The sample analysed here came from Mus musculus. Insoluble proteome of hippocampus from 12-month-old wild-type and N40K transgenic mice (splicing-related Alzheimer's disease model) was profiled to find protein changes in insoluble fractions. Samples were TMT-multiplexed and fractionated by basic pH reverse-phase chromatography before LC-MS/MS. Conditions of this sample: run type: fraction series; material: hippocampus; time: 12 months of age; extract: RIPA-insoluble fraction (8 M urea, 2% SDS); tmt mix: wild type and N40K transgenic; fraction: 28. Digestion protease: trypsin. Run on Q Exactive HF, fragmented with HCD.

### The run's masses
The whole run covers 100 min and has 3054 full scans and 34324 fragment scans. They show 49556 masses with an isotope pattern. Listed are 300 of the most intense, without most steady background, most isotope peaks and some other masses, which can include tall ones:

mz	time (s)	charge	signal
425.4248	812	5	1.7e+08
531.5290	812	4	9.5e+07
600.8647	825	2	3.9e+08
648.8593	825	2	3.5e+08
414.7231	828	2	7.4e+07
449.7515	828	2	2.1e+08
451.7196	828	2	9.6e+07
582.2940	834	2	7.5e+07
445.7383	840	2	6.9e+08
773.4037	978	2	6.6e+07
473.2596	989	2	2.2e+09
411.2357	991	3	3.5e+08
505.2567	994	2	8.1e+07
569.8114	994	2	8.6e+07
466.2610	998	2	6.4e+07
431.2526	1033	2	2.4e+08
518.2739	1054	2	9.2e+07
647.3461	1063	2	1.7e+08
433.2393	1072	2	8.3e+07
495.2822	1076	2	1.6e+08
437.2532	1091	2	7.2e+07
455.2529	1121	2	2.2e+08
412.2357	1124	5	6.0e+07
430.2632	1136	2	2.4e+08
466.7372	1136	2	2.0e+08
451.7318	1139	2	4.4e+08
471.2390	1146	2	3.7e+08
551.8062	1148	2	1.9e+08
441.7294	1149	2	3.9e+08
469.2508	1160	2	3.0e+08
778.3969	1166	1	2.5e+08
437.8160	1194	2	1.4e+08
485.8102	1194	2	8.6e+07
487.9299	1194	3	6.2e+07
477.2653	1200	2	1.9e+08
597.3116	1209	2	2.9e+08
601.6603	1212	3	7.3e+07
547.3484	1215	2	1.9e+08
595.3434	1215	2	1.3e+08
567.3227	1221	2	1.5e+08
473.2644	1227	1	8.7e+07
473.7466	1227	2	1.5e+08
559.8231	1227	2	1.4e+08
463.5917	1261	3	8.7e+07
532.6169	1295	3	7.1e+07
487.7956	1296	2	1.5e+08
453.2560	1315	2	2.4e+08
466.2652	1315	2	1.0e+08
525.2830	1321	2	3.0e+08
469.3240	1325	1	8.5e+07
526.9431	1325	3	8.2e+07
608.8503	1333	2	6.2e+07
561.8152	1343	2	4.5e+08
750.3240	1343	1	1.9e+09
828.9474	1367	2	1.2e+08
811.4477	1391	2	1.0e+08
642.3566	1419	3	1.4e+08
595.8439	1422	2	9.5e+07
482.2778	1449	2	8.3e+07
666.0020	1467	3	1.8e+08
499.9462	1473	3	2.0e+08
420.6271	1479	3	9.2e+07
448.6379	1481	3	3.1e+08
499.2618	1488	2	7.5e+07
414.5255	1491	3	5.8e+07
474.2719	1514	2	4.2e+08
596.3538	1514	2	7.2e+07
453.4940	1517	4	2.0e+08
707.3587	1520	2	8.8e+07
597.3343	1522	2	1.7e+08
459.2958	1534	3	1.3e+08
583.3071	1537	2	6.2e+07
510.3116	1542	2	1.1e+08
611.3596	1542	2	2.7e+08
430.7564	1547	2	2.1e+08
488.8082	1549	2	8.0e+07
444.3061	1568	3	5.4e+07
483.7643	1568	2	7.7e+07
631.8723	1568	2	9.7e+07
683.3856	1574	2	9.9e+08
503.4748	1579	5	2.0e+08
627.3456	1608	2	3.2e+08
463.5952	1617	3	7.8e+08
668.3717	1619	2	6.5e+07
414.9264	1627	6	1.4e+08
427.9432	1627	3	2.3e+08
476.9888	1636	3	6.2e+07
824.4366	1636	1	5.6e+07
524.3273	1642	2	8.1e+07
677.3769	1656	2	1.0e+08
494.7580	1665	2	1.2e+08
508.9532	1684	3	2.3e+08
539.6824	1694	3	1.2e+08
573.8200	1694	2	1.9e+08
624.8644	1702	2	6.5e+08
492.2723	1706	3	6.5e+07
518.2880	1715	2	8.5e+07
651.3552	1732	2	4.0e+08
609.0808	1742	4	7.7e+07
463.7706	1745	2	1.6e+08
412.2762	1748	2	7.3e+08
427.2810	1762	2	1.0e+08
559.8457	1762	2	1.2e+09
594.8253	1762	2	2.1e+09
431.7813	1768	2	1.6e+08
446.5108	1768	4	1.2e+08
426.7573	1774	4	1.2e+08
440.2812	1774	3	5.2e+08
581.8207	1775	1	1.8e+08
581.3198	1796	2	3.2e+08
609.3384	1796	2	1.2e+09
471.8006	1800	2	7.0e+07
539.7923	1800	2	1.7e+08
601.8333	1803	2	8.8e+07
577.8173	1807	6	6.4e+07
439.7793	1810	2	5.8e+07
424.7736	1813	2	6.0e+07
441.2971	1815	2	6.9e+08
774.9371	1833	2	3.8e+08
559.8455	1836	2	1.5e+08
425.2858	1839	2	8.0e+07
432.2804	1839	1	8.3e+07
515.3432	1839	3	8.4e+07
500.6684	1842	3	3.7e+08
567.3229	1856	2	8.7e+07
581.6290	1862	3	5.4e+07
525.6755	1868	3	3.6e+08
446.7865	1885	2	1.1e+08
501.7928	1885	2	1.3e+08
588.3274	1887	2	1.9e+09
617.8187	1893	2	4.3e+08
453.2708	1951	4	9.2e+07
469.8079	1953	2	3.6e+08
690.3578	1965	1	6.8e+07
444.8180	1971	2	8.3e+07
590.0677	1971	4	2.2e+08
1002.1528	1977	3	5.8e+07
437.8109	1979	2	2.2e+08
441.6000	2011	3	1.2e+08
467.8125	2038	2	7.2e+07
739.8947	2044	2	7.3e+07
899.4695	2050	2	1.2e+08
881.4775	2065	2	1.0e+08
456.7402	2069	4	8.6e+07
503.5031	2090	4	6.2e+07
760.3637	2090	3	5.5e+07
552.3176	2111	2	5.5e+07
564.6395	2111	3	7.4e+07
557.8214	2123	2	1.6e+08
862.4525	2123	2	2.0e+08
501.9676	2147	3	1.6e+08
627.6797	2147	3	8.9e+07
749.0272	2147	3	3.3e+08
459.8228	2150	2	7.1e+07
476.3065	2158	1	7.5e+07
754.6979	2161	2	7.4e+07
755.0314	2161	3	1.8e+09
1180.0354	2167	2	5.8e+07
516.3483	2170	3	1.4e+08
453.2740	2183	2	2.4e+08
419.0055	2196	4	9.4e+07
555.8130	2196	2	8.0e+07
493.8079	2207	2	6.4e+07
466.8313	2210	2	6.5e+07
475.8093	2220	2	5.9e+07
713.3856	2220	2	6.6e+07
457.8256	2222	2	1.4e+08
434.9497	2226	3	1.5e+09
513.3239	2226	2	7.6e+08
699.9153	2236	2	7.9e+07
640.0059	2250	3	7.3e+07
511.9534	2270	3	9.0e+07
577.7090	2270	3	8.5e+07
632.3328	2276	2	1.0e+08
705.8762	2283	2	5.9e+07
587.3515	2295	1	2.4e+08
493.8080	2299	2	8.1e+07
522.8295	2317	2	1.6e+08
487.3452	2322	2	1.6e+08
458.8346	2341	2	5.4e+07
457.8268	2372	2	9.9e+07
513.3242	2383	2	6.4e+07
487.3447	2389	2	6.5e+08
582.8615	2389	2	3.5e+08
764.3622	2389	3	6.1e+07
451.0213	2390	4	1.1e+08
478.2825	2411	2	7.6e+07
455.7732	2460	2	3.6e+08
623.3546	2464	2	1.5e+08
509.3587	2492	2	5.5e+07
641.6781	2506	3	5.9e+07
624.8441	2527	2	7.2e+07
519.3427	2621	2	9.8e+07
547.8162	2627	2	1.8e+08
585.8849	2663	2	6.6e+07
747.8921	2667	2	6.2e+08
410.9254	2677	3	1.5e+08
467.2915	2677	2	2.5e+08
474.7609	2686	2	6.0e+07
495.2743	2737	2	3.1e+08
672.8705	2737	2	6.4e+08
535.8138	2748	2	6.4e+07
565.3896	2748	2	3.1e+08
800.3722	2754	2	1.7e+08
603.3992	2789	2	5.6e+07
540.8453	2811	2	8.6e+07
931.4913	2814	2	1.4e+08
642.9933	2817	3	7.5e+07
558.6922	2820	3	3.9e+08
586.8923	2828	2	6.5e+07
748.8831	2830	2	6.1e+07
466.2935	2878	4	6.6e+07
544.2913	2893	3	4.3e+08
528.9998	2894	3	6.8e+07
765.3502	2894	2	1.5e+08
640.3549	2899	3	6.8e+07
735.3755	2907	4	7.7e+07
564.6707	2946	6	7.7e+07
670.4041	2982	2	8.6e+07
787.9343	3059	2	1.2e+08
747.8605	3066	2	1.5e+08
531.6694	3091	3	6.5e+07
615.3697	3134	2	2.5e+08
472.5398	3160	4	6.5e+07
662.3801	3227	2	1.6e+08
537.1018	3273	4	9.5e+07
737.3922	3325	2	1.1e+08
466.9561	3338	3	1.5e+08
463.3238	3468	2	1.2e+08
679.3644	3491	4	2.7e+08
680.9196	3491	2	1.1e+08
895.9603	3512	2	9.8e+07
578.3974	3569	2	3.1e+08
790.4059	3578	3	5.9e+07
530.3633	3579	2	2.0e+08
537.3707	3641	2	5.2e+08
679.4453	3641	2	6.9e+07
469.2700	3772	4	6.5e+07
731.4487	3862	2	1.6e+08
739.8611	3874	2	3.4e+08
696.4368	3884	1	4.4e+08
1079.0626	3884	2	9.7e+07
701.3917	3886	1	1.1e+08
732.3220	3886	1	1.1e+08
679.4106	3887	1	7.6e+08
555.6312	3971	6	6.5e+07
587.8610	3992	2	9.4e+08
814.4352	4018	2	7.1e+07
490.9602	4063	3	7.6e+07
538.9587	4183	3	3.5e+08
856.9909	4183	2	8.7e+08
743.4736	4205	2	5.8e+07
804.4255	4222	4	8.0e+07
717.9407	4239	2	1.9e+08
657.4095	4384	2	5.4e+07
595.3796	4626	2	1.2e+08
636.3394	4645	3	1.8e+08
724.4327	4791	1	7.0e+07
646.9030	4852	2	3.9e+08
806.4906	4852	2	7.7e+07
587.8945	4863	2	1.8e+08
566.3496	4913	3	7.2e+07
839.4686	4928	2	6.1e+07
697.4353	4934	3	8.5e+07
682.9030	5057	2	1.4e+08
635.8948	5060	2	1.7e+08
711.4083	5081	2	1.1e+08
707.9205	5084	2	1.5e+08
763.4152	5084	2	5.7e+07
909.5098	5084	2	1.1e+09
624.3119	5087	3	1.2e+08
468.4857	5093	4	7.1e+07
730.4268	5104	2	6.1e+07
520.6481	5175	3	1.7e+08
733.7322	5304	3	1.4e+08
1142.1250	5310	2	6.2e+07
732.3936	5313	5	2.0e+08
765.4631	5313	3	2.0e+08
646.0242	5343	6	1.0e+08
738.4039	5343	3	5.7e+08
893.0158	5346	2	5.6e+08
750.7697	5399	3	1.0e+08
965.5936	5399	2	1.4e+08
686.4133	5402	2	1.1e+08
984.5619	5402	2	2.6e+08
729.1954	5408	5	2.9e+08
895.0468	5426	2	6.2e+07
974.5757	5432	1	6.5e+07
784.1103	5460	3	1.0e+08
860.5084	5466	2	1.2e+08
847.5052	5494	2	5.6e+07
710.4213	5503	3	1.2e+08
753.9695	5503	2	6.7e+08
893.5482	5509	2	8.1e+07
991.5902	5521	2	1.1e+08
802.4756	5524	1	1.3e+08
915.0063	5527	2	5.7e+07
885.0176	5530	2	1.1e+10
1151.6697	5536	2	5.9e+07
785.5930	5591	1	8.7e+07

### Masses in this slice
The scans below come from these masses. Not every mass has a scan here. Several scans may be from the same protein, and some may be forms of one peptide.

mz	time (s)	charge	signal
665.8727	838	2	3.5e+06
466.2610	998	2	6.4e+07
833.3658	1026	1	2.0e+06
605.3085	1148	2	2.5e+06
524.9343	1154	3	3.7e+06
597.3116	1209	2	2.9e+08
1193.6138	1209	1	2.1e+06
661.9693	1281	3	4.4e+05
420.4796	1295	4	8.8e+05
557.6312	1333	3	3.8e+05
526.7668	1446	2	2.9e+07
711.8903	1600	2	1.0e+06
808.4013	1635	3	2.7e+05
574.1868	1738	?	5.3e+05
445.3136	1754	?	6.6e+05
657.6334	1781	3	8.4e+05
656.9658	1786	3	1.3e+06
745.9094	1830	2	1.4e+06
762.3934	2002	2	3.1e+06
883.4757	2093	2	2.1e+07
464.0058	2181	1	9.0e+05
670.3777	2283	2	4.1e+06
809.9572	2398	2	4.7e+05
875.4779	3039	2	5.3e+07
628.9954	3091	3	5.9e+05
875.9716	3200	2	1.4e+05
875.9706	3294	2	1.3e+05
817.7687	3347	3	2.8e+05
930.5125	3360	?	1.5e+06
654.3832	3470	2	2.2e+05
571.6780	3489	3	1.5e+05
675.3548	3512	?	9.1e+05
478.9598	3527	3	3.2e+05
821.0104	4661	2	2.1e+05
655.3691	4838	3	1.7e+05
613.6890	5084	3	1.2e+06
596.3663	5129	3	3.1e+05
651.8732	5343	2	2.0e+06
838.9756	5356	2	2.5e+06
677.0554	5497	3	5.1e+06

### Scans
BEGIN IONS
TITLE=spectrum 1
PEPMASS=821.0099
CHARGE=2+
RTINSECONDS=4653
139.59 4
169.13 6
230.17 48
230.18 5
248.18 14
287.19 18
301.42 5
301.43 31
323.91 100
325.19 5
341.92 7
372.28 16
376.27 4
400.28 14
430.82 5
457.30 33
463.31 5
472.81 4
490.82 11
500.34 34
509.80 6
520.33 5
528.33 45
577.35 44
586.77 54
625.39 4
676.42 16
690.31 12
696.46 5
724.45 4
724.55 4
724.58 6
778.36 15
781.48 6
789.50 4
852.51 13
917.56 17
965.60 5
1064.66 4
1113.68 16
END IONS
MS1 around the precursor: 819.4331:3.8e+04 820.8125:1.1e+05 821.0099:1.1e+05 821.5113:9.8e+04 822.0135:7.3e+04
Identified fragments: {"230.17": "tag ion", "528.33": "b4+", "577.35": "y4+", "500.34": "a4+", "457.30": "b3+", "287.19": "b1+", "917.56": "y8+", "1113.68": "y10+", "676.42": "y5+", "372.28": "a2+", "400.28": "b2+", "852.51": "b8+", "781.48": "b7+", "325.19": "internal-GAPV", "520.33": "y3+", "965.60": "b9+", "463.31": "y2+", "696.46": "a6+", "789.50": "y6+", "376.27": "y1+", "724.45": "b6+", "625.39": "b5+", "1064.66": "b10+"}
Best candidate: [+229.1629]-GLGAPVGALVGGSK[+229.1629] (confidence 0.99)

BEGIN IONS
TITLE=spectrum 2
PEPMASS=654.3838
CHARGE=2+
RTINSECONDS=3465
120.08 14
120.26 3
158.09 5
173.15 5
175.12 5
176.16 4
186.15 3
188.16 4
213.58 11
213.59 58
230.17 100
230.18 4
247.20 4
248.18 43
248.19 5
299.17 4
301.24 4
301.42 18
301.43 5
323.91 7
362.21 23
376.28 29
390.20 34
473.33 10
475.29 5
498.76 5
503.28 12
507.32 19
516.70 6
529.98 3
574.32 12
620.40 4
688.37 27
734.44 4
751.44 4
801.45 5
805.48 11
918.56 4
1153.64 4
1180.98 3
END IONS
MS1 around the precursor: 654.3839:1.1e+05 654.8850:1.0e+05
Identified fragments: {"230.17": "tag ion", "390.20": "b1+", "376.28": "y1+", "688.37": "b4+", "362.21": "a1+", "507.32": "y2+", "503.28": "b2+", "574.32": "b3+", "805.48": "y5+", "801.45": "b5+", "475.29": "a2+", "734.44": "y4+", "620.40": "y3+", "918.56": "y6+", "299.17": "internal-IAN"}
Best candidate: [+229.1629]-C[+57.0215]IANIMK[+229.1629] (confidence 0.99)

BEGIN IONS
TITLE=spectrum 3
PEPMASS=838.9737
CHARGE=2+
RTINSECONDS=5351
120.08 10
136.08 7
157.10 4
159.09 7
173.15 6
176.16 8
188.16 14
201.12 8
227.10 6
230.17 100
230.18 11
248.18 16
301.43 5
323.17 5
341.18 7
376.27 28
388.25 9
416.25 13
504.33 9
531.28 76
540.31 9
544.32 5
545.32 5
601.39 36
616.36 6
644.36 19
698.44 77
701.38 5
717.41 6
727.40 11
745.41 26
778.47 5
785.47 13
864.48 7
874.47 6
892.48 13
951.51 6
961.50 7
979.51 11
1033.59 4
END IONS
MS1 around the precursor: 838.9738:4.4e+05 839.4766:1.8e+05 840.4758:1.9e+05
Identified fragments: {"230.17": "tag ion", "698.44": "y4+", "531.28": "b2+", "601.39": "y3+", "376.27": "y1+", "745.41": "b4+", "644.36": "b3+", "892.48": "b5+", "416.25": "b1+", "785.47": "y5+", "979.51": "b6+", "727.40": "b4-H2O+", "120.08": "imm(F)", "388.25": "a1+", "504.33": "y2+", "961.50": "b6-H2O+", "159.09": "imm(W)", "864.48": "a5+", "874.47": "b5-H2O+", "951.51": "a6+", "616.36": "a3+", "717.41": "a4+", "323.17": "internal-PPQ", "1033.59": "y7+"}
Best candidate: [+229.1629]-WDLTFSPPQK[+229.1629] (confidence 0.99)

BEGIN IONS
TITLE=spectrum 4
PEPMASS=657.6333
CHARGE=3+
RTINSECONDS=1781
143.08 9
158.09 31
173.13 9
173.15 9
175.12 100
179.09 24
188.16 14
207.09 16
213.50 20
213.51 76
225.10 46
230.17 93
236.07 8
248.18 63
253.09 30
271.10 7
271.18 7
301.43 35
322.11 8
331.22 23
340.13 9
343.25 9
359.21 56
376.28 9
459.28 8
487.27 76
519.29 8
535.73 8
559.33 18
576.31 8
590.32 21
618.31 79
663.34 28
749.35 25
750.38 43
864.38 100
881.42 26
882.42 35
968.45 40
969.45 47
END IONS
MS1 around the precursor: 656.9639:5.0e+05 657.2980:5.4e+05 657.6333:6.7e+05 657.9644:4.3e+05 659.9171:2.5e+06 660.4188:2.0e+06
Identified fragments: {"175.12": "y1+", "864.38": "b5+", "230.17": "tag ion", "618.31": "b3+", "487.27": "b2+", "359.21": "b1+", "969.45": "y10+ isotope", "225.10": "internal-HS", "750.38": "y8+", "968.45": "y10+", "882.42": "y9+ isotope", "158.09": "y1-NH3+", "253.09": "internal-N[+0.9840]H", "663.34": "y7+", "881.42": "y9+", "749.35": "b4+", "331.22": "a1+", "590.32": "a3+", "207.09": "internal-HS-H2O", "340.13": "internal-N[+0.9840]HS", "576.31": "y6+", "322.11": "internal-N[+0.9840]HS-H2O", "535.73": "b7-H2O++", "459.28": "a2+", "519.29": "y5+", "271.18": "y2-NH3+"}
Best candidate: [+229.1629]-EQMMN[+0.9840]HSMSSGSGSLR with an M+2 precursor (confidence 0.90)

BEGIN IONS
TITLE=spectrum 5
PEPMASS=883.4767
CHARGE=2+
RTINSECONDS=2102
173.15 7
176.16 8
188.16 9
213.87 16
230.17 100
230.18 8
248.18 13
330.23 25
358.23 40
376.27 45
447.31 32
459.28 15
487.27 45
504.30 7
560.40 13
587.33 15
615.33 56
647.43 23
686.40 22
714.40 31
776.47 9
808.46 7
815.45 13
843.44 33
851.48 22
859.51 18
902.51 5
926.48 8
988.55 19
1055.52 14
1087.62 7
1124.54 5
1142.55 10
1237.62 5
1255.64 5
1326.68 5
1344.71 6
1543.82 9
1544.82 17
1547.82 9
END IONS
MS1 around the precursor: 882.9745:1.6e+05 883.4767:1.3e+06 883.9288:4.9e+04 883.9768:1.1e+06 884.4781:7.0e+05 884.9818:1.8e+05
Identified fragments: {"230.17": "tag ion", "615.33": "b3+", "376.27": "y1+", "487.27": "b2+", "358.23": "b1+", "843.44": "b5+", "447.31": "y2+", "714.40": "b4+", "330.23": "a1+", "647.43": "y4+", "851.48": "precursor-CH4SO++", "686.40": "a4+", "988.55": "y7-CH4SO+", "859.51": "y6-CH4SO+", "459.28": "a2+", "587.33": "a3+", "1055.52": "b7-CH4SO+", "560.40": "y3+", "815.45": "a5+", "1142.55": "b8-CH4SO+", "776.47": "y5+", "926.48": "b6-CH4SO+", "1087.62": "y8-CH4SO+", "1326.68": "b10-CH4SO+", "1255.64": "b9-CH4SO+"}
Best candidate: [+229.1629]-QEQVEM[+15.9949]ESLAK[+229.1629] (confidence 0.99)

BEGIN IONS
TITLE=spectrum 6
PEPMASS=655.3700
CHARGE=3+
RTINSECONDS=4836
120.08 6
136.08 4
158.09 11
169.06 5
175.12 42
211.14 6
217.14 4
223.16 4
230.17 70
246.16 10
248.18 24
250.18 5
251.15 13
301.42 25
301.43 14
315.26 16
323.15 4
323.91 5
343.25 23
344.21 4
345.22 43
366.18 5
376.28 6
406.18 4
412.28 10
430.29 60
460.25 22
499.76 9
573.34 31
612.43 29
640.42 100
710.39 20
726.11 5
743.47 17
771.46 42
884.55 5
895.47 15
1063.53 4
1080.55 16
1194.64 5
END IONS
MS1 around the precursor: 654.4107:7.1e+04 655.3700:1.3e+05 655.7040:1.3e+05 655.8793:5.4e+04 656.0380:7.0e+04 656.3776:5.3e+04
Identified fragments: {"640.42": "b4+", "230.17": "tag ion", "430.29": "b2+", "345.22": "y3+", "771.46": "b5+", "175.12": "y1+", "573.34": "y5+", "612.43": "a4+", "343.25": "b1+", "460.25": "y4+", "710.39": "y6+", "743.47": "a5+", "1080.55": "y10+", "315.26": "a1+", "895.47": "y8+", "251.15": "internal-HL", "158.09": "y1-NH3+", "412.28": "b2-H2O+", "246.16": "y2+", "211.14": "internal-PL", "366.18": "internal-HLD", "884.55": "b6+", "223.16": "internal-HL-CO", "1063.53": "y10-NH3+", "323.15": "internal-GQH"}
Best candidate: [+229.1629]-LSPLMLGQGQHLDVAR (confidence 0.99)

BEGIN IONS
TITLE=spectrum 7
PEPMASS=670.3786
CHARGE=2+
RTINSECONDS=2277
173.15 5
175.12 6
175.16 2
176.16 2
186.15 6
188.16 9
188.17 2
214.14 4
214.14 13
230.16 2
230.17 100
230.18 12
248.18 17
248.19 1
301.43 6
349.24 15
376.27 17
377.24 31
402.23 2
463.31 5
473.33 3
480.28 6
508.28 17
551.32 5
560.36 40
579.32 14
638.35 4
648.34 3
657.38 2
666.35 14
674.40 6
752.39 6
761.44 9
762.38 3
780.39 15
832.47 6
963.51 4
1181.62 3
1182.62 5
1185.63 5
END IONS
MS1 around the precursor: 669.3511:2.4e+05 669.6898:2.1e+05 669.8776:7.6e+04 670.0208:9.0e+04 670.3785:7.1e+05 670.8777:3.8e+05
Identified fragments: {"230.17": "tag ion", "560.36": "y3+", "377.24": "b1+", "376.27": "y1+", "508.28": "b2+", "780.39": "b5+", "349.24": "a1+", "666.35": "b4+", "579.32": "b3+", "761.44": "y5+", "480.28": "a2+", "674.40": "y4+", "752.39": "a5+", "832.47": "y6+", "551.32": "a3+", "463.31": "y2+", "638.35": "a4+", "963.51": "y7+", "762.38": "b5-H2O+", "648.34": "b4-H2O+", "657.38": "y4-NH3+"}
Best candidate: [+229.1629]-FMASNPSK[+229.1629] (confidence 0.99)

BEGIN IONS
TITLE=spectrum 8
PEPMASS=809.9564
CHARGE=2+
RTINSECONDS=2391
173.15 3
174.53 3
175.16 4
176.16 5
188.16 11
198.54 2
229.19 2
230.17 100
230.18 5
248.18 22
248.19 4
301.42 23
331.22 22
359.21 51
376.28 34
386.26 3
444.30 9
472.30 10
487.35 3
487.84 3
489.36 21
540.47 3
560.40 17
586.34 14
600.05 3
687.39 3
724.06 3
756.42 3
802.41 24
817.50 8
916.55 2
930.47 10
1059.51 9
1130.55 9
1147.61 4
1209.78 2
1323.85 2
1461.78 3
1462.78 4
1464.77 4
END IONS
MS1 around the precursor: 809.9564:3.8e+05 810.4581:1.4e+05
Identified fragments: {"230.17": "tag ion", "359.21": "b1+", "376.28": "y1+", "802.41": "b5+", "331.22": "a1+", "489.36": "y2+", "560.40": "y3+", "586.34": "b3+", "472.30": "b2+", "930.47": "b6+", "1059.51": "b7+", "1130.55": "b8+", "444.30": "a2+", "817.50": "y5+", "1147.61": "y8+", "687.39": "b4+"}
Best candidate: [+229.1629]-EINTN[+0.9840]QEALK[+229.1629] (confidence 0.99)

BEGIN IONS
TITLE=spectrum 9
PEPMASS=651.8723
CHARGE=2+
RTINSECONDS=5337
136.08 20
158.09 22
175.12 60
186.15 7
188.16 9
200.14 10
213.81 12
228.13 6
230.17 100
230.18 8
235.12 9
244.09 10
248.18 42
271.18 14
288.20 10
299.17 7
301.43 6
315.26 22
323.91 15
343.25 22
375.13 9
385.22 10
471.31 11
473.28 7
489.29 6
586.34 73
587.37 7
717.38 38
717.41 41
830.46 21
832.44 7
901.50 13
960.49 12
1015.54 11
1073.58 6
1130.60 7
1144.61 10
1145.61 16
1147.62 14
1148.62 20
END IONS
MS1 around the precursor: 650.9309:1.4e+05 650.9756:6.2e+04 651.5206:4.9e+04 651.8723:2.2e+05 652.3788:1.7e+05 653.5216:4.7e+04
Identified fragments: {"230.17": "tag ion", "586.34": "b3+", "175.12": "y1+", "717.41": "y6+", "717.38": "b4+", "315.26": "a1+", "158.09": "y1-NH3+", "343.25": "b1+", "830.46": "b5+", "271.18": "y2-NH3+", "901.50": "b6+", "960.49": "y8+", "1015.54": "b7+", "471.31": "b2+", "244.09": "internal-QD", "385.22": "y3-NH3+", "200.14": "internal-NL-CO", "288.20": "y2+", "375.13": "internal-QDM", "473.28": "y4+", "832.44": "y7+", "299.17": "internal-LAN", "228.13": "internal-NL"}
Best candidate: [+229.1629]-LQDMLANLR (confidence 0.99)

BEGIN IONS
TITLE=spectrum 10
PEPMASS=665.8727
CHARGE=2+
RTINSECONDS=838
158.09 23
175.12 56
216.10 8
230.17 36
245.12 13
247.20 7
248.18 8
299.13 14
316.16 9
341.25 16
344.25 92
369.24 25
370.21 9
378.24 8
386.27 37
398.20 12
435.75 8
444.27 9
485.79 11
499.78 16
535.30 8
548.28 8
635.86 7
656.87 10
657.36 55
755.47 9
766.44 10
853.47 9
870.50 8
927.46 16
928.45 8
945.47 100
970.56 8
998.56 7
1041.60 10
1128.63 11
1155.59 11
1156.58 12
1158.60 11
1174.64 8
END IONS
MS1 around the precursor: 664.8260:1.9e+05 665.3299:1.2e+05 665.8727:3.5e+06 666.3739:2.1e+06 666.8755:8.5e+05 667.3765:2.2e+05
Identified fragments: {"945.47": "y9+", "175.12": "y1+", "657.36": "precursor-NH3++", "386.27": "b1+", "230.17": "tag ion", "158.09": "y1-NH3+", "499.78": "b7++", "927.46": "y9-H2O+", "299.13": "internal-PSN", "245.12": "y2-NH3+", "398.20": "internal-PSNV", "656.87": "precursor-H2O++", "766.44": "b5-NH3+", "853.47": "b6-NH3+", "316.16": "y3-NH3+", "928.45": "y9-NH3+", "548.28": "y5+", "870.50": "b6+", "970.56": "a7+", "435.75": "b6++", "535.30": "b8++", "216.10": "internal-SQ", "998.56": "b7+"}
Best candidate: [+229.1629]-RPSNVSQASR (confidence 0.99)

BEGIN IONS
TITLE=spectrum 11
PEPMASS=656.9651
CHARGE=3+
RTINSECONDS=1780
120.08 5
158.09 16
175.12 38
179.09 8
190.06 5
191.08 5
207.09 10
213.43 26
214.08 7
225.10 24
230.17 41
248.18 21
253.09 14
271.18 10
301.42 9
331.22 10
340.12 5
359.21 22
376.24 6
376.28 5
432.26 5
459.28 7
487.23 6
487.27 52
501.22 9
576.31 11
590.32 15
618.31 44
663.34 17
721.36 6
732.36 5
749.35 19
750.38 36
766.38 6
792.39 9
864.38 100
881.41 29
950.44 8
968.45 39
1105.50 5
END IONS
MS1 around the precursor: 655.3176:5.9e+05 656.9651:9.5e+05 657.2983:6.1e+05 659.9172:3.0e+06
Identified fragments: {"864.38": "b5+", "487.27": "b2+", "618.31": "b3+", "230.17": "tag ion", "968.45": "y10+", "175.12": "y1+", "750.38": "y8+", "881.41": "y9+", "225.10": "internal-HS", "359.21": "b1+", "749.35": "b4+", "663.34": "y7+", "158.09": "y1-NH3+", "590.32": "a3+", "253.09": "internal-N[+0.9840]H", "576.31": "y6+", "331.22": "a1+", "207.09": "internal-HS-H2O", "271.18": "y2-NH3+", "501.22": "b6++", "950.44": "y10-H2O+", "459.28": "a2+", "721.36": "a4+", "732.36": "y8-H2O+", "340.12": "internal-N[+0.9840]HS", "1105.50": "y11+", "432.26": "y4+"}
Best candidate: [+229.1629]-EQMMN[+0.9840]HSMSSGSGSLR (confidence 0.99)

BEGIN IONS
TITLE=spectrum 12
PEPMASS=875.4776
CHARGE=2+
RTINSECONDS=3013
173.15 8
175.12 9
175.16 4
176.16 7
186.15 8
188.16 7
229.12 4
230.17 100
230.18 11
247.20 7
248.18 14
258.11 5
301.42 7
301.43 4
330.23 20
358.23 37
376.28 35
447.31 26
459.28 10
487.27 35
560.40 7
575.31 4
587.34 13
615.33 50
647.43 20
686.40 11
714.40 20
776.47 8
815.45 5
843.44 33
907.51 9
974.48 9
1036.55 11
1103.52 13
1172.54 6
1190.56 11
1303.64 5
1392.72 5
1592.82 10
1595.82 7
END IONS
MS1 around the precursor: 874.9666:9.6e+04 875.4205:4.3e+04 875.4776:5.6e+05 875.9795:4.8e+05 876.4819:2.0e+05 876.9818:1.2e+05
Relative to scan 5, this peptide measures about 16.00 Da lighter. The peaks in common include scan 5's b3+, b4+, b5+, y1+, y2+, y3+, y4+ and y5+.
Identified fragments: {"230.17": "tag ion", "615.33": "b3+", "358.23": "b1+", "487.27": "b2+", "376.28": "y1+", "843.44": "b5+", "447.31": "y2+", "330.23": "a1+", "647.43": "y4+", "714.40": "b4+", "1103.52": "b7+", "587.34": "a3+", "686.40": "a4+", "1190.56": "b8+", "1036.55": "y7+", "459.28": "a2+", "907.51": "y6+", "974.48": "b6+", "776.47": "y5+", "560.40": "y3+", "1172.54": "b8-H2O+", "1392.72": "y10+", "258.11": "internal-EQ", "815.45": "a5+", "1303.64": "b9+", "229.12": "internal-VE"}
Best candidate: [+229.1629]-QEQVEMESLAK[+229.1629] (confidence 0.99)

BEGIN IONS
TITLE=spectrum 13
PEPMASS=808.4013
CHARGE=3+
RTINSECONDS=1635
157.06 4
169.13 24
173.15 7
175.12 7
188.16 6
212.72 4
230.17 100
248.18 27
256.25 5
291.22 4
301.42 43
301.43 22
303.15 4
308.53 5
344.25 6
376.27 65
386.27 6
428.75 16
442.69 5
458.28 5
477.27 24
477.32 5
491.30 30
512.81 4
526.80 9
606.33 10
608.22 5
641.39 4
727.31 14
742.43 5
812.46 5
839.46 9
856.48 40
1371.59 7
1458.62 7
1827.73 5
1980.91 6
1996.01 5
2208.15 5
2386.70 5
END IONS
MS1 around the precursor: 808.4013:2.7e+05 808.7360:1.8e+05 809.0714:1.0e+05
Identified fragments: {"230.17": "tag ion", "376.27": "y1+", "856.48": "b6+", "491.30": "y2+", "477.27": "b7++", "428.75": "b6++", "606.33": "y3+", "526.80": "b8++", "839.46": "b6-NH3+", "1371.59": "y12+", "386.27": "b1+", "641.39": "b4+"}
Best candidate: [+229.1629]-RSPATNPVSSSGGGMSDDDK[+229.1629] (confidence 0.90)

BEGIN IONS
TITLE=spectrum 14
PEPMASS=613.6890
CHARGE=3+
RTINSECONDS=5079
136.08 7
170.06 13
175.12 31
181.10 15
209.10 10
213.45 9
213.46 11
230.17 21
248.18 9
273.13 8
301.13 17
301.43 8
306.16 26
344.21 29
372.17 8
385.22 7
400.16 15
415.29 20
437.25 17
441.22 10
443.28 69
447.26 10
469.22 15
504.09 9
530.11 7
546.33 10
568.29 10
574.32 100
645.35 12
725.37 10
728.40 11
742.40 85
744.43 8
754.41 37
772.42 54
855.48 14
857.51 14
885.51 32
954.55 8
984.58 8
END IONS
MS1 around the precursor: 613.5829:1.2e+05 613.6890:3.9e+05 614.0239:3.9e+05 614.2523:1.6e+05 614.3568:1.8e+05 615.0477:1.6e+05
Identified fragments: {"574.32": "b3+", "742.40": "y6+", "443.28": "b2+", "772.42": "b5+", "754.41": "b5-H2O+", "885.51": "b6+", "175.12": "y1+", "344.21": "b1+", "306.16": "internal-PAH", "230.17": "tag ion", "415.29": "a2+", "301.13": "internal-HY", "437.25": "y3+", "469.22": "internal-PAHY", "855.48": "y7+", "857.51": "a6+", "645.35": "y5+", "725.37": "y6-NH3+", "568.29": "internal-PAHYV", "546.33": "a3+", "209.10": "internal-AH", "273.13": "internal-HY-CO", "984.58": "b7+", "744.43": "a5+", "954.55": "y8+", "372.17": "internal-AHY", "136.08": "imm(Y)"}
Best candidate: [+229.1629]-NVMPTLVIPAHYVR (confidence 0.99)

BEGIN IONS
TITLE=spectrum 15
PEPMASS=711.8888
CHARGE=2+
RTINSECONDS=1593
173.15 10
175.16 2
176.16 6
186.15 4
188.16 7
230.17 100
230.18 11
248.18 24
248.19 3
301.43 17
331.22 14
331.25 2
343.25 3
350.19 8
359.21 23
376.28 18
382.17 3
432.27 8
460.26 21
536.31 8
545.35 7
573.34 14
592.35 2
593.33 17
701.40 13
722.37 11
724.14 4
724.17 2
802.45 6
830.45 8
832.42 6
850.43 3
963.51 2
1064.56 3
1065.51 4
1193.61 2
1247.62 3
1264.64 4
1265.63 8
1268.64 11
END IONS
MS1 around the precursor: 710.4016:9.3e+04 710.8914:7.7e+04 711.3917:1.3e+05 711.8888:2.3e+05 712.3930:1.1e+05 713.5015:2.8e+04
Identified fragments: {"230.17": "tag ion", "359.21": "b1+", "460.26": "b2+", "376.28": "y1+", "593.33": "y3+", "573.34": "b3+", "331.22": "a1+", "701.40": "b4+", "722.37": "y4+", "536.31": "y2+", "830.45": "b5+", "432.27": "a2+", "545.35": "a3+", "802.45": "a5+", "832.42": "y5-H2O+", "850.43": "y5+", "1064.56": "y7+", "963.51": "y6+"}
Best candidate: [+229.1629]-ETLQEGC[+57.0215]K[+229.1629] (confidence 0.99)

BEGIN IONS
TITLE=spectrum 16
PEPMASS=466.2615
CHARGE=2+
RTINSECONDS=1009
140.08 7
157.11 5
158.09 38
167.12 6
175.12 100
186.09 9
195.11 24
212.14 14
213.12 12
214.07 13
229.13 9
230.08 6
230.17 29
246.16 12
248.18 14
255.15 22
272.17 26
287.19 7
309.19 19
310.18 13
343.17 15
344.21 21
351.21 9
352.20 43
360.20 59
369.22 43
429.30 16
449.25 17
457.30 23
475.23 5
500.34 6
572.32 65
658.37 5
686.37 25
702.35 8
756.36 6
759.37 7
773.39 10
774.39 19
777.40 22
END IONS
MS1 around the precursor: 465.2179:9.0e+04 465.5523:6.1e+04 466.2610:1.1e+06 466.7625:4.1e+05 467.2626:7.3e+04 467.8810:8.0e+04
Identified fragments: {"175.12": "y1+", "572.32": "b4+", "360.20": "y3+", "158.09": "y1-NH3+", "230.17": "tag ion", "686.37": "b5+", "457.30": "b3+", "344.21": "b2+", "429.30": "a3+", "343.17": "y3-NH3+", "246.16": "y2+", "186.09": "internal-NA", "229.13": "y2-NH3+", "287.19": "b1+", "230.08": "internal-DN", "157.11": "y1-H2O+", "658.37": "a5+", "475.23": "y4+"}
Best candidate: [+229.1629]-GGLDNAR (confidence 0.99)

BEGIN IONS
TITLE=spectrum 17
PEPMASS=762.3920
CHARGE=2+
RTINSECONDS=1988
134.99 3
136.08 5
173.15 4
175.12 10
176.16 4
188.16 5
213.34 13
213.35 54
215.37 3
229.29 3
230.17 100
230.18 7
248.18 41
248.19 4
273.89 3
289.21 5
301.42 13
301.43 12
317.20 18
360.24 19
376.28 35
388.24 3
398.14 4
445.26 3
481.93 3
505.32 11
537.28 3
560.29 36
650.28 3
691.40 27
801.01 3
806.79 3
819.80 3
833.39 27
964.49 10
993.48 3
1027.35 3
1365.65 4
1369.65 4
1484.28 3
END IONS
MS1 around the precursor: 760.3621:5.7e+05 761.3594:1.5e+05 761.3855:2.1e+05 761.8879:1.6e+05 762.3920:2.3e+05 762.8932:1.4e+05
Identified fragments: {"230.17": "tag ion", "560.29": "b4+", "376.28": "y1+", "691.40": "y3+", "833.39": "b7+", "360.24": "a2+", "317.20": "b1+", "505.32": "y2+", "964.49": "y6+", "289.21": "a1+", "388.24": "b2+", "445.26": "b3+"}
Best candidate: [+229.1629]-SAGDGTDWEK[+229.1629] (confidence 0.99)

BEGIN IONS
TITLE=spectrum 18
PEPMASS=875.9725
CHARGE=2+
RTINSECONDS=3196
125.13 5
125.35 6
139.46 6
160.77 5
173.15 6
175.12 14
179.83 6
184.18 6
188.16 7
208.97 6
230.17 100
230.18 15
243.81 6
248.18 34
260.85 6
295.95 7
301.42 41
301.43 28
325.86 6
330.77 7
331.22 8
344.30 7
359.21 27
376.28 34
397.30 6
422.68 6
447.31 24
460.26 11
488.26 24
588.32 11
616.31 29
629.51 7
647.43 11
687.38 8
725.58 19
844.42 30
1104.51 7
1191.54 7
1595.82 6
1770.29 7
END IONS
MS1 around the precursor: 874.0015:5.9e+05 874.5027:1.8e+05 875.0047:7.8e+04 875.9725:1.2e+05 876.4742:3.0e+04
Compared with scan 12, this peptide measures about 0.99 Da heavier. The peaks in common include scan 12's y1+, y2+ and y4+. Shifted by that mass: scan 12's b1+ to 359.21, b2+ to 488.26, b3+ to 616.31, b5+ to 844.42, b7+ to 1104.51.
Identified fragments: {"230.17": "tag ion", "376.28": "y1+", "844.42": "b5+", "616.31": "b3+", "359.21": "b1+", "447.31": "y2+", "488.26": "b2+", "647.43": "y4+", "460.26": "a2+", "588.32": "a3+", "331.22": "a1+", "1191.54": "b8+", "1104.51": "b7+"}
Best candidate: [+229.1629]-Q[+0.9840]EQVEMESLAK[+229.1629] (confidence 0.99)

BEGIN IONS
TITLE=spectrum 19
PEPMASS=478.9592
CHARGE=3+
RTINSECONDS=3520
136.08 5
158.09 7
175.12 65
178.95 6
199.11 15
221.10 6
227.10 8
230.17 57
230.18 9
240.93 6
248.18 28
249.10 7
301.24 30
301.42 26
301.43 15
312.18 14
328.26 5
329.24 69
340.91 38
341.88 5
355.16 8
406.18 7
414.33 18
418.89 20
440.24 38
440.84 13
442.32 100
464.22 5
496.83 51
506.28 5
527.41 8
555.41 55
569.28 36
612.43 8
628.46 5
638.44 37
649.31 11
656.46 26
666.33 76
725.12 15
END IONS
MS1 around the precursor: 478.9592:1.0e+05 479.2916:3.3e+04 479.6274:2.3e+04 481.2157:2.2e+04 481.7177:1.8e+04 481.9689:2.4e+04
Identified fragments: {"442.32": "b2+", "666.33": "y5+", "329.24": "b1+", "175.12": "y1+", "230.17": "tag ion", "555.41": "b3+", "440.24": "y3+", "638.44": "b4-H2O+", "569.28": "y4+", "301.24": "a1+", "656.46": "b4+", "414.33": "a2+", "199.11": "internal-PE-CO", "312.18": "y2+", "649.31": "y5-NH3+", "227.10": "internal-PE", "527.41": "a3+", "355.16": "internal-PEQ", "158.09": "y1-NH3+", "628.46": "a4+"}
Best candidate: [+229.1629]-VLLTLPEQHR (confidence 0.99)

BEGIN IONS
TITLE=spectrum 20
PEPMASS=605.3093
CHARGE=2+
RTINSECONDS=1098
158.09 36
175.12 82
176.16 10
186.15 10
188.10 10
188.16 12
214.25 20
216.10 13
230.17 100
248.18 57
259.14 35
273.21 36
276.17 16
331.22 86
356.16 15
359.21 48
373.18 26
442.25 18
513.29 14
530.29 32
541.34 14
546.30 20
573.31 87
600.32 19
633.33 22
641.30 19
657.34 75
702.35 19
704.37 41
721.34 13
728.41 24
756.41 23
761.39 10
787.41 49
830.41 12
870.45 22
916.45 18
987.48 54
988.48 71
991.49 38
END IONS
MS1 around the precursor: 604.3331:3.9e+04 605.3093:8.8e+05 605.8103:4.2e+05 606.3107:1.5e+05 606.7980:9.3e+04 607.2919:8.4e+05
Identified fragments: {"230.17": "tag ion", "573.31": "precursor-CH4SO++", "331.22": "a1+", "175.12": "y1+", "657.34": "b5-CH4SO+", "787.41": "y8-CH4SO+", "359.21": "b1+", "704.37": "y7+", "158.09": "y1-NH3+", "259.14": "y2-NH3+", "373.18": "y3-NH3+", "756.41": "b6-CH4SO+", "870.45": "b7-CH4SO+", "633.33": "y6+", "546.30": "y5+", "600.32": "b4-CH4SO+", "916.45": "b7-H2O+", "442.25": "b2-CH4SO+", "276.17": "y2+", "513.29": "b3-CH4SO+", "216.10": "internal-ASG", "721.34": "b5+"}
Best candidate: [+229.1629]-EM[+15.9949]ASGVNTR (confidence 0.99)

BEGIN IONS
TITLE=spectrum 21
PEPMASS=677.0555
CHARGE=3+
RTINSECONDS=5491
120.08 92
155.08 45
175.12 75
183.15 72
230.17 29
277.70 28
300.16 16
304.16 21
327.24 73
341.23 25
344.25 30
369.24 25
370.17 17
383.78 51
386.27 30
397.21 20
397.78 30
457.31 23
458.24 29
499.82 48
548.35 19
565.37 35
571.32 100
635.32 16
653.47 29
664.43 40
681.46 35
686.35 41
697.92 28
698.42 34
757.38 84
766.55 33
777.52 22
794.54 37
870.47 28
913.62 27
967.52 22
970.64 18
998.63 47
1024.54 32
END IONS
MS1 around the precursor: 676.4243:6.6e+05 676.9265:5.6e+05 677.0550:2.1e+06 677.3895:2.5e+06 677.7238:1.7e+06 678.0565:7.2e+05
Identified fragments: {"571.32": "y5-CH4SO+", "120.08": "imm(F)", "757.38": "y7-CH4SO+", "175.12": "y1+", "499.82": "b7++", "998.63": "b7+", "686.35": "y6-CH4SO+", "664.43": "b4-NH3+", "794.54": "b5+", "681.46": "b4+", "565.37": "b3-NH3+", "698.42": "b11++ isotope", "766.55": "a5+", "1024.54": "y10-CH4SO+", "386.27": "b1+", "397.78": "b5++", "458.24": "y4-CH4SO+", "230.17": "tag ion", "653.47": "a4+", "697.92": "b11++", "870.47": "y8-CH4SO+", "341.23": "b4++", "967.52": "y9-CH4SO+", "777.52": "b5-NH3+", "304.16": "y2+", "397.21": "internal-PIAD", "548.35": "b8++", "970.64": "a7+", "300.16": "internal-IAD", "635.32": "y5+"}
Best candidate: [+229.1629]-RPVVLFGPIADIAM[+15.9949]ER (confidence 0.99)

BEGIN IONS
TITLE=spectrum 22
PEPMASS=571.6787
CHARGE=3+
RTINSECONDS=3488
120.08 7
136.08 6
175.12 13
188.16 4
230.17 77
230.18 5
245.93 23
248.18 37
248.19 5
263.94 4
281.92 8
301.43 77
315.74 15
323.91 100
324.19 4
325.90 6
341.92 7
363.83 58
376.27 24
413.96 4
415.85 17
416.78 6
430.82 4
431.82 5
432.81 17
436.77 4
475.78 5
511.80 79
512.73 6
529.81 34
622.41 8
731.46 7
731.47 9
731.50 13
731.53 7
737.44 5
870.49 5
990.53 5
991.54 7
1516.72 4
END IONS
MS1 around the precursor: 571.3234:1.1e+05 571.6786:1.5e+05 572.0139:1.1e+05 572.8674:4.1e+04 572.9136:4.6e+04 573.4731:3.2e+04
Identified fragments: no ion series assigned
Best candidate: no peptide assigned

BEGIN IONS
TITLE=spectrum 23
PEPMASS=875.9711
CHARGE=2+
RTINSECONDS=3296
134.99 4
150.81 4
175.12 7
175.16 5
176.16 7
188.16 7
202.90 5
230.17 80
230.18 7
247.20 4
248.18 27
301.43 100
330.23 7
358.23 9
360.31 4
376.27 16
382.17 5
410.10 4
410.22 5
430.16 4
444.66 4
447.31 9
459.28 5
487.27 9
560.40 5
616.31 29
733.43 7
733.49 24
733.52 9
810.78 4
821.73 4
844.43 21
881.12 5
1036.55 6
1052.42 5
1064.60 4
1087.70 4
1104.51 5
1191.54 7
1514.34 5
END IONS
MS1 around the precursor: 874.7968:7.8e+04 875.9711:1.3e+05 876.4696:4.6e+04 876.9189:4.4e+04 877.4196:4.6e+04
Same precursor as scan 18, but 2 min later. A modification may sit on another residue here, which would move the fragments between the two sites. Shared peaks include scan 18's b3+, b5+, b7+, b8+, y1+ and y2+.
Identified fragments: {"230.17": "tag ion", "616.31": "b3+", "844.43": "b5+", "376.27": "y1+", "487.27": "b2+", "358.23": "b1+", "447.31": "y2+", "1191.54": "b8+", "330.23": "a1+", "1036.55": "y7+", "560.40": "y3+", "1104.51": "b7+", "459.28": "a2+"}
Best candidate: [+229.1629]-QEQ[+0.9840]VEMESLAK[+229.1629] (confidence 0.99)

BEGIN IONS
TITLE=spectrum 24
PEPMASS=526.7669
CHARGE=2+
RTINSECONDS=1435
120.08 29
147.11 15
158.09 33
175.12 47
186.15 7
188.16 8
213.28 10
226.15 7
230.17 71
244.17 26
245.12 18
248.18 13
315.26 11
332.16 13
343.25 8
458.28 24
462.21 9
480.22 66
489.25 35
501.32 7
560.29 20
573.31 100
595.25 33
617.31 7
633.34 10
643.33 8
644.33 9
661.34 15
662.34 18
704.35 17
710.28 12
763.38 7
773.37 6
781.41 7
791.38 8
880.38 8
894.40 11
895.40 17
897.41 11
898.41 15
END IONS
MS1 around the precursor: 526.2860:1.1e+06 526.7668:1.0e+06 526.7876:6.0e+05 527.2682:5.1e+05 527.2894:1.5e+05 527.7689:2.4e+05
Identified fragments: {"573.31": "b3+", "230.17": "tag ion", "480.22": "y4+", "175.12": "y1+", "595.25": "y5+", "158.09": "y1-NH3+", "458.28": "b2+", "245.12": "y2-NH3+", "704.35": "b4+", "332.16": "y3-NH3+", "710.28": "y6+", "315.26": "a1+", "462.21": "y4-H2O+", "791.38": "b5+", "343.25": "b1+", "763.38": "a5+", "773.37": "b5-H2O+"}
Best candidate: [+229.1629]-IDDMSSR (confidence 0.99)

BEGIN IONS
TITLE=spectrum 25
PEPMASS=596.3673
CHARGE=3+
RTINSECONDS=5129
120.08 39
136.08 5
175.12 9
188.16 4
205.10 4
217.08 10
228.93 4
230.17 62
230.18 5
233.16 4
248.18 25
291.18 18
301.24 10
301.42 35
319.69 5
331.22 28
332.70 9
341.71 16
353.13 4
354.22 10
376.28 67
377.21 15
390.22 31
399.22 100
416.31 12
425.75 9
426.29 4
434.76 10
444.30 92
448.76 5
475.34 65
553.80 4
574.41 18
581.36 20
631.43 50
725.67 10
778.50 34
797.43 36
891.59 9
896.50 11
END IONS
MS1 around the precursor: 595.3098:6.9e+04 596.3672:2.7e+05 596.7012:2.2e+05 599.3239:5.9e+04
Identified fragments: {"399.22": "b5++", "444.30": "b2+", "376.28": "y1+", "475.34": "y2+", "230.17": "tag ion", "631.43": "y4+", "120.08": "imm(F)", "797.43": "b5+", "778.50": "y5+", "390.22": "b5-H2O++", "331.22": "b1+", "581.36": "b3+", "291.18": "b3++", "574.41": "y3+", "341.71": "b4++", "416.31": "a2+", "896.50": "b6+", "217.08": "internal-TD", "891.59": "y6+", "332.70": "b4-H2O++", "448.76": "b6++", "426.29": "b2-H2O+", "205.10": "internal-FG"}
Best candidate: [+229.1629]-TIHTDVLFGVVK[+229.1629] (confidence 0.99)

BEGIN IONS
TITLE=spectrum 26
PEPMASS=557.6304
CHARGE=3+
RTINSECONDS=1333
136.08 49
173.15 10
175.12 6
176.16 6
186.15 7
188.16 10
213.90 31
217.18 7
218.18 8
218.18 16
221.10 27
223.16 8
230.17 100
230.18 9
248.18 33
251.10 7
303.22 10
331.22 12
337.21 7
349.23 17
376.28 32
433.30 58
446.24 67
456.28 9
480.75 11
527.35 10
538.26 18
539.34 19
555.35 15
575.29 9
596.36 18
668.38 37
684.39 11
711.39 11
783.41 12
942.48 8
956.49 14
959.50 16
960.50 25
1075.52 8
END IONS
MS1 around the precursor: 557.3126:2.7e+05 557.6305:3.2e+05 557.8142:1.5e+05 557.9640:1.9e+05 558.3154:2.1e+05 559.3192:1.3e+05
Identified fragments: {"230.17": "tag ion", "433.30": "y2+", "136.08": "imm(Y)", "376.28": "y1+", "960.50": "b7+", "538.26": "b8++", "596.36": "y3+", "555.35": "b3-NH3+", "711.39": "y4+", "480.75": "b7++", "684.39": "b4-NH3+", "456.28": "b2-NH3+", "1075.52": "b8+", "942.48": "b7-H2O+"}
Best candidate: [+229.1629]-RSVEGSDDYGK[+229.1629] (confidence 0.90)

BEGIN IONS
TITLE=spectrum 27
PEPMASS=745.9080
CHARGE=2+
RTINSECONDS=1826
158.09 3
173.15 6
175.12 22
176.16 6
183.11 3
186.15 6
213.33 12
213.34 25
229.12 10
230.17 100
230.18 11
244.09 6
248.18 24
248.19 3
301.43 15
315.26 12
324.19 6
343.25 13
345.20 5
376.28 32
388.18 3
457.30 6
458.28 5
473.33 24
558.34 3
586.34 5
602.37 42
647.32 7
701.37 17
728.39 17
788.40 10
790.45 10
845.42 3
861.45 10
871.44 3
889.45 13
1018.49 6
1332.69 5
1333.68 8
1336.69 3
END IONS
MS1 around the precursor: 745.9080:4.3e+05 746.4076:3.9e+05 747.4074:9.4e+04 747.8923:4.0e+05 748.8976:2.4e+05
Identified fragments: {"230.17": "tag ion", "602.37": "y3+", "376.28": "y1+", "701.37": "b4+", "889.45": "b6+", "343.25": "b1+", "315.26": "a1+", "861.45": "a6+", "790.45": "y5+", "788.40": "b5+", "457.30": "b2+", "586.34": "b3+", "871.44": "b6-H2O+", "558.34": "a3+"}
Best candidate: [+229.1629]-LNEN[+0.9840]STPEK[+229.1629] (confidence 0.98)

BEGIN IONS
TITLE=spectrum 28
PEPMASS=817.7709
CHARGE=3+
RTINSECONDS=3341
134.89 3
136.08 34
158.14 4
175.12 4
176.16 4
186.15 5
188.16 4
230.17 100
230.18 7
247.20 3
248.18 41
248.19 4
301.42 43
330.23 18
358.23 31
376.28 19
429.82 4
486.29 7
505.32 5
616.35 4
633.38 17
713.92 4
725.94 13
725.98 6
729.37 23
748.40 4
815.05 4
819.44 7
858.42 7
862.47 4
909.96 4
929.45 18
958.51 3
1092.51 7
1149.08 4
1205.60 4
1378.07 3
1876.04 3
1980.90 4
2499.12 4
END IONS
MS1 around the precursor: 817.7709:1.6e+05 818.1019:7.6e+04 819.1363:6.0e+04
Identified fragments: {"230.17": "tag ion", "136.08": "imm(Y)", "358.23": "b1+", "729.37": "b4+", "376.28": "y1+", "929.45": "b6+", "330.23": "a1+", "633.38": "y3+", "1092.51": "b7+", "858.42": "b5+", "819.44": "y5+", "486.29": "b2+", "505.32": "y2+", "1205.60": "b8+", "616.35": "y3-NH3+", "748.40": "y4+", "909.96": "b14++", "958.51": "y6-NH3+"}
Best candidate: [+229.1629]-QQQDEAYLASLRADQEK[+229.1629] (confidence 0.99)

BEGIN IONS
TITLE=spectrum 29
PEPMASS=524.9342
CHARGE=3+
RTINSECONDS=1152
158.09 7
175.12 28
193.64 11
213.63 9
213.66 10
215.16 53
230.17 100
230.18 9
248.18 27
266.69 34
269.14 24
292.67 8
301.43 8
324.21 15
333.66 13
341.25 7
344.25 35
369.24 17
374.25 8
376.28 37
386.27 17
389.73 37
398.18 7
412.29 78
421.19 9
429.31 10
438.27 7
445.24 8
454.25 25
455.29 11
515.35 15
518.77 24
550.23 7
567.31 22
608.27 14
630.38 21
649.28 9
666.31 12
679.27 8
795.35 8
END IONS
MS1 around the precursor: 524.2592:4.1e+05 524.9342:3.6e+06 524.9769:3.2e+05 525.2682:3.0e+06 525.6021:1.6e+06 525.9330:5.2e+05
Identified fragments: {"230.17": "tag ion", "376.28": "y1+", "389.73": "y4++", "266.69": "y2++", "454.25": "y5++", "269.14": "b2++", "518.77": "y6++", "630.38": "y3-NH3+", "386.27": "b1+", "324.21": "y3++", "515.35": "y2-NH3+", "333.66": "b3++", "666.31": "b3+", "193.64": "b1++", "649.28": "b3-NH3+", "445.24": "y5-H2O++", "795.35": "b4+", "398.18": "b4++"}
Best candidate: [+229.1629]-RC[+47.9847]EEMDRK[+229.1629] (confidence 0.90)

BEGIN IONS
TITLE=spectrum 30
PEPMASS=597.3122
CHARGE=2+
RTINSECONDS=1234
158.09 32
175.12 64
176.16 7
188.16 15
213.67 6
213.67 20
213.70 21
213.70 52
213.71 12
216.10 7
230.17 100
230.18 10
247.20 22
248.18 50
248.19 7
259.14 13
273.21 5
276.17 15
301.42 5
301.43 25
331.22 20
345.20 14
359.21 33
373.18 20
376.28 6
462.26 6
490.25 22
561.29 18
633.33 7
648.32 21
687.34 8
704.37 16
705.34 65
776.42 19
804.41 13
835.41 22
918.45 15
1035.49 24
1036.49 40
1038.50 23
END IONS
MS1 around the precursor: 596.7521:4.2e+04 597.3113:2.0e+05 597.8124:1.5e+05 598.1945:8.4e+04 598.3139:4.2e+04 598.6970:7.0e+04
Relative to scan 20, this peptide measures about 15.99 Da lighter. Recurring here: that scan's b1+, y1+, y2+, y6+ and y7+. Moved by the same mass: that scan's b5+ to 705.34.
Identified fragments: {"230.17": "tag ion", "705.34": "b5+", "175.12": "y1+", "359.21": "b1+", "158.09": "y1-NH3+", "835.41": "y8+", "490.25": "b2+", "648.32": "b4+", "373.18": "y3-NH3+", "331.22": "a1+", "776.42": "a6+", "561.29": "b3+", "704.37": "y7+", "276.17": "y2+", "918.45": "b7+", "259.14": "y2-NH3+", "804.41": "b6+", "687.34": "b5-H2O+", "216.10": "internal-NT", "633.33": "y6+", "462.26": "a2+"}
Best candidate: [+229.1629]-EMASGVNTR (confidence 0.99)

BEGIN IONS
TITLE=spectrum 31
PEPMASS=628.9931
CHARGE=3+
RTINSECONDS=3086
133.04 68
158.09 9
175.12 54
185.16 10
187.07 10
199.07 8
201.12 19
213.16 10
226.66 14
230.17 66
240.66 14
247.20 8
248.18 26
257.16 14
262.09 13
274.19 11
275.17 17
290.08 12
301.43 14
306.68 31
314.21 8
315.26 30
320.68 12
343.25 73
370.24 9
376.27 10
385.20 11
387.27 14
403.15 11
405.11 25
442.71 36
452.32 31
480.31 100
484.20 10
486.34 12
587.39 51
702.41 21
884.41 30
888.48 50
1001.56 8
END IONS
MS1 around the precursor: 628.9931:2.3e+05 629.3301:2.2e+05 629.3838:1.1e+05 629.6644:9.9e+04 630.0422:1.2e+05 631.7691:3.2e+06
Identified fragments: {"480.31": "b2+", "343.25": "b1+", "133.04": "imm(C(cam))", "230.17": "tag ion", "175.12": "y1+", "587.39": "y5+", "888.48": "y8+", "442.71": "b5++", "452.32": "a2+", "315.26": "a1+", "884.41": "b5+", "405.11": "internal-C[+57.0215]ED", "702.41": "y6+", "201.12": "internal-TV", "257.16": "y2-NH3+", "387.27": "y3+", "240.66": "b2++", "262.09": "internal-C[+57.0215]E-CO", "290.08": "internal-C[+57.0215]E", "320.68": "b3++", "486.34": "y4+", "403.15": "internal-GEDT", "274.19": "y2+", "385.20": "b4++", "185.16": "internal-VL-CO", "213.16": "internal-VL", "187.07": "internal-GE", "370.24": "y3-NH3+", "158.09": "y1-NH3+", "314.21": "internal-TVL", "1001.56": "y9+"}
Best candidate: [+229.1629]-LHC[+57.0215]EDIGEDTVLVR (confidence 0.99)

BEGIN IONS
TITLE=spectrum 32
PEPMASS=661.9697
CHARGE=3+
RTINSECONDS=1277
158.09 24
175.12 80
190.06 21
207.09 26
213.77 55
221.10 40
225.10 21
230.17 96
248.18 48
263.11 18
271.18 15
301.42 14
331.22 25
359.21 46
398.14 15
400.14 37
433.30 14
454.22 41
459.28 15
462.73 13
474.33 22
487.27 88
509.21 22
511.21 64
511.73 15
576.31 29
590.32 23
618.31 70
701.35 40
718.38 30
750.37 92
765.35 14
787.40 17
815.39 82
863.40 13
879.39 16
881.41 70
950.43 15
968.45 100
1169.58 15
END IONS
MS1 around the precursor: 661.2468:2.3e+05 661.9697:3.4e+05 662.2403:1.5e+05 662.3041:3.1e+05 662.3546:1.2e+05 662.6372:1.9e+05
Compared with scan 11, this peptide measures about 15.01 Da heavier. Recurring here: scan 11's b1+, b2+, b3+, y1+, y6+, y8+, y9+ and y10+. Moved by the same mass: scan 11's b5+ to 879.39.
Identified fragments: {"968.45": "y10+", "230.17": "tag ion", "750.37": "y8+", "487.27": "b2+", "815.39": "b5-CH4SO+", "175.12": "y1+", "618.31": "b3+", "881.41": "y9+", "359.21": "b1+", "701.35": "b4-CH4SO+", "576.31": "y6+", "207.09": "internal-HS-H2O", "331.22": "a1+", "158.09": "y1-NH3+", "590.32": "a3+", "225.10": "internal-HS", "879.39": "b5+", "271.18": "y2-NH3+", "950.43": "y10-H2O+", "459.28": "a2+", "765.35": "b4+", "863.40": "y9-H2O+"}
Best candidate: [+229.1629]-EQMM[+15.9949]NHSMSSGSGSLR (confidence 0.98)

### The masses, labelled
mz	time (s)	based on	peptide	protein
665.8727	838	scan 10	[+229.1629]-RPSNVSQASR	Scn2a
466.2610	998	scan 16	[+229.1629]-GGLDNAR	Glul
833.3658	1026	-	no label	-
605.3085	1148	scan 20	[+229.1629]-EM[+15.9949]ASGVNTR	Atp6v0a1
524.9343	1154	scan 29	[+229.1629]-RC[+47.9847]EEMDRK[+229.1629]	Atp6v0a1
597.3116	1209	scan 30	[+229.1629]-EMASGVNTR	Atp6v0a1
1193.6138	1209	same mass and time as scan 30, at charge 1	[+229.1629]-EMASGVNTR	Atp6v0a1
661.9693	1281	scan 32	[+229.1629]-EQMM[+15.9949]NHSMSSGSGSLR	Dlg2
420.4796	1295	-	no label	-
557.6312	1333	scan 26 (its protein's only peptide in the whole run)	[+229.1629]-RSVEGSDDYGK[+229.1629]	Cdk12 (rests on one peptide)
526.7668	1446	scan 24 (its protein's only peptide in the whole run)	[+229.1629]-IDDMSSR	Hsbp1 (rests on one peptide)
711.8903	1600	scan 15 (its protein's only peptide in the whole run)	[+229.1629]-ETLQEGC[+57.0215]K[+229.1629]	Ttc33 (rests on one peptide)
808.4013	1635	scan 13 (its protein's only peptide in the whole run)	[+229.1629]-RSPATNPVSSSGGGMSDDDK[+229.1629]	Cog2 (rests on one peptide)
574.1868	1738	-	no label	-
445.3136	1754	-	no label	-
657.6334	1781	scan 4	[+229.1629]-EQMMN[+0.9840]HSMSSGSGSLR with an M+2 precursor	Dlg2
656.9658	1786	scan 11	[+229.1629]-EQMMN[+0.9840]HSMSSGSGSLR	Dlg2
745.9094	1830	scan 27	[+229.1629]-LNEN[+0.9840]STPEK[+229.1629]	Scn2a
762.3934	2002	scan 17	[+229.1629]-SAGDGTDWEK[+229.1629]	Strn
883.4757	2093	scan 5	[+229.1629]-QEQVEM[+15.9949]ESLAK[+229.1629]	Immt
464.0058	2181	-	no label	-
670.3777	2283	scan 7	[+229.1629]-FMASNPSK[+229.1629]	Scn2a (or a close relative)
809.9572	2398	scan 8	[+229.1629]-EINTN[+0.9840]QEALK[+229.1629]	Atp6v0a1
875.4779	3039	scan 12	[+229.1629]-QEQVEMESLAK[+229.1629]	Immt
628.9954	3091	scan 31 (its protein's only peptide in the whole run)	[+229.1629]-LHC[+57.0215]EDIGEDTVLVR	Tbc1d9 (rests on one peptide)
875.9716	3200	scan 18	[+229.1629]-Q[+0.9840]EQVEMESLAK[+229.1629]	Immt
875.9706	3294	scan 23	[+229.1629]-QEQ[+0.9840]VEMESLAK[+229.1629]	Immt
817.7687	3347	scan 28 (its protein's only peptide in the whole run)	[+229.1629]-QQQDEAYLASLRADQEK[+229.1629]	Faf2 (rests on one peptide)
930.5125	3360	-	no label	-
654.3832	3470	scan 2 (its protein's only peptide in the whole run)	[+229.1629]-C[+57.0215]IANIMK[+229.1629]	Elmod2 (rests on one peptide)
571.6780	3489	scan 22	no label	-
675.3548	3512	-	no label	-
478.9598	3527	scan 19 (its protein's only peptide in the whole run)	[+229.1629]-VLLTLPEQHR	Zfyve26 (rests on one peptide)
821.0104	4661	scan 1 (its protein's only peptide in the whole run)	[+229.1629]-GLGAPVGALVGGSK[+229.1629]	Tha1 (rests on one peptide)
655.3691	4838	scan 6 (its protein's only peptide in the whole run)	[+229.1629]-LSPLMLGQGQHLDVAR	Tulp4 (rests on one peptide)
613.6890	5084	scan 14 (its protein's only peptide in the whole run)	[+229.1629]-NVMPTLVIPAHYVR	Fam171a2 (rests on one peptide)
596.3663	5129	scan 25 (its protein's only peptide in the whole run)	[+229.1629]-TIHTDVLFGVVK[+229.1629]	Dhx33 (rests on one peptide)
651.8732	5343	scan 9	[+229.1629]-LQDMLANLR	Strn
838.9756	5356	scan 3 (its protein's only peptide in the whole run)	[+229.1629]-WDLTFSPPQK[+229.1629]	Jph3 (rests on one peptide)
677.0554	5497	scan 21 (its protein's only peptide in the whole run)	[+229.1629]-RPVVLFGPIADIAM[+15.9949]ER	Tjp2 (rests on one peptide)

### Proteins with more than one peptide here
- Scans 7, 10 and 27: 3 peptides of Sodium channel protein type 2 subunit alpha (Scn2a, B1AWN6). These scans cover residues 621-630, 1884-1891 and 1955-1963 of its 2006 residues. 1 of the peptides could also come from a close relative.
- Scans 8, 20, 29 and 30: 3 peptides of V-type proton ATPase 116 kDa subunit a 1 (Atp6v0a1, Q9Z1G4). These scans cover residues 57-64, 110-119 and 263-271 of its 839 residues.
- Scans 9 and 17: 2 peptides of Striatin (Strn, O55106). These scans cover residues 303-312 and 354-362 of its 780 residues.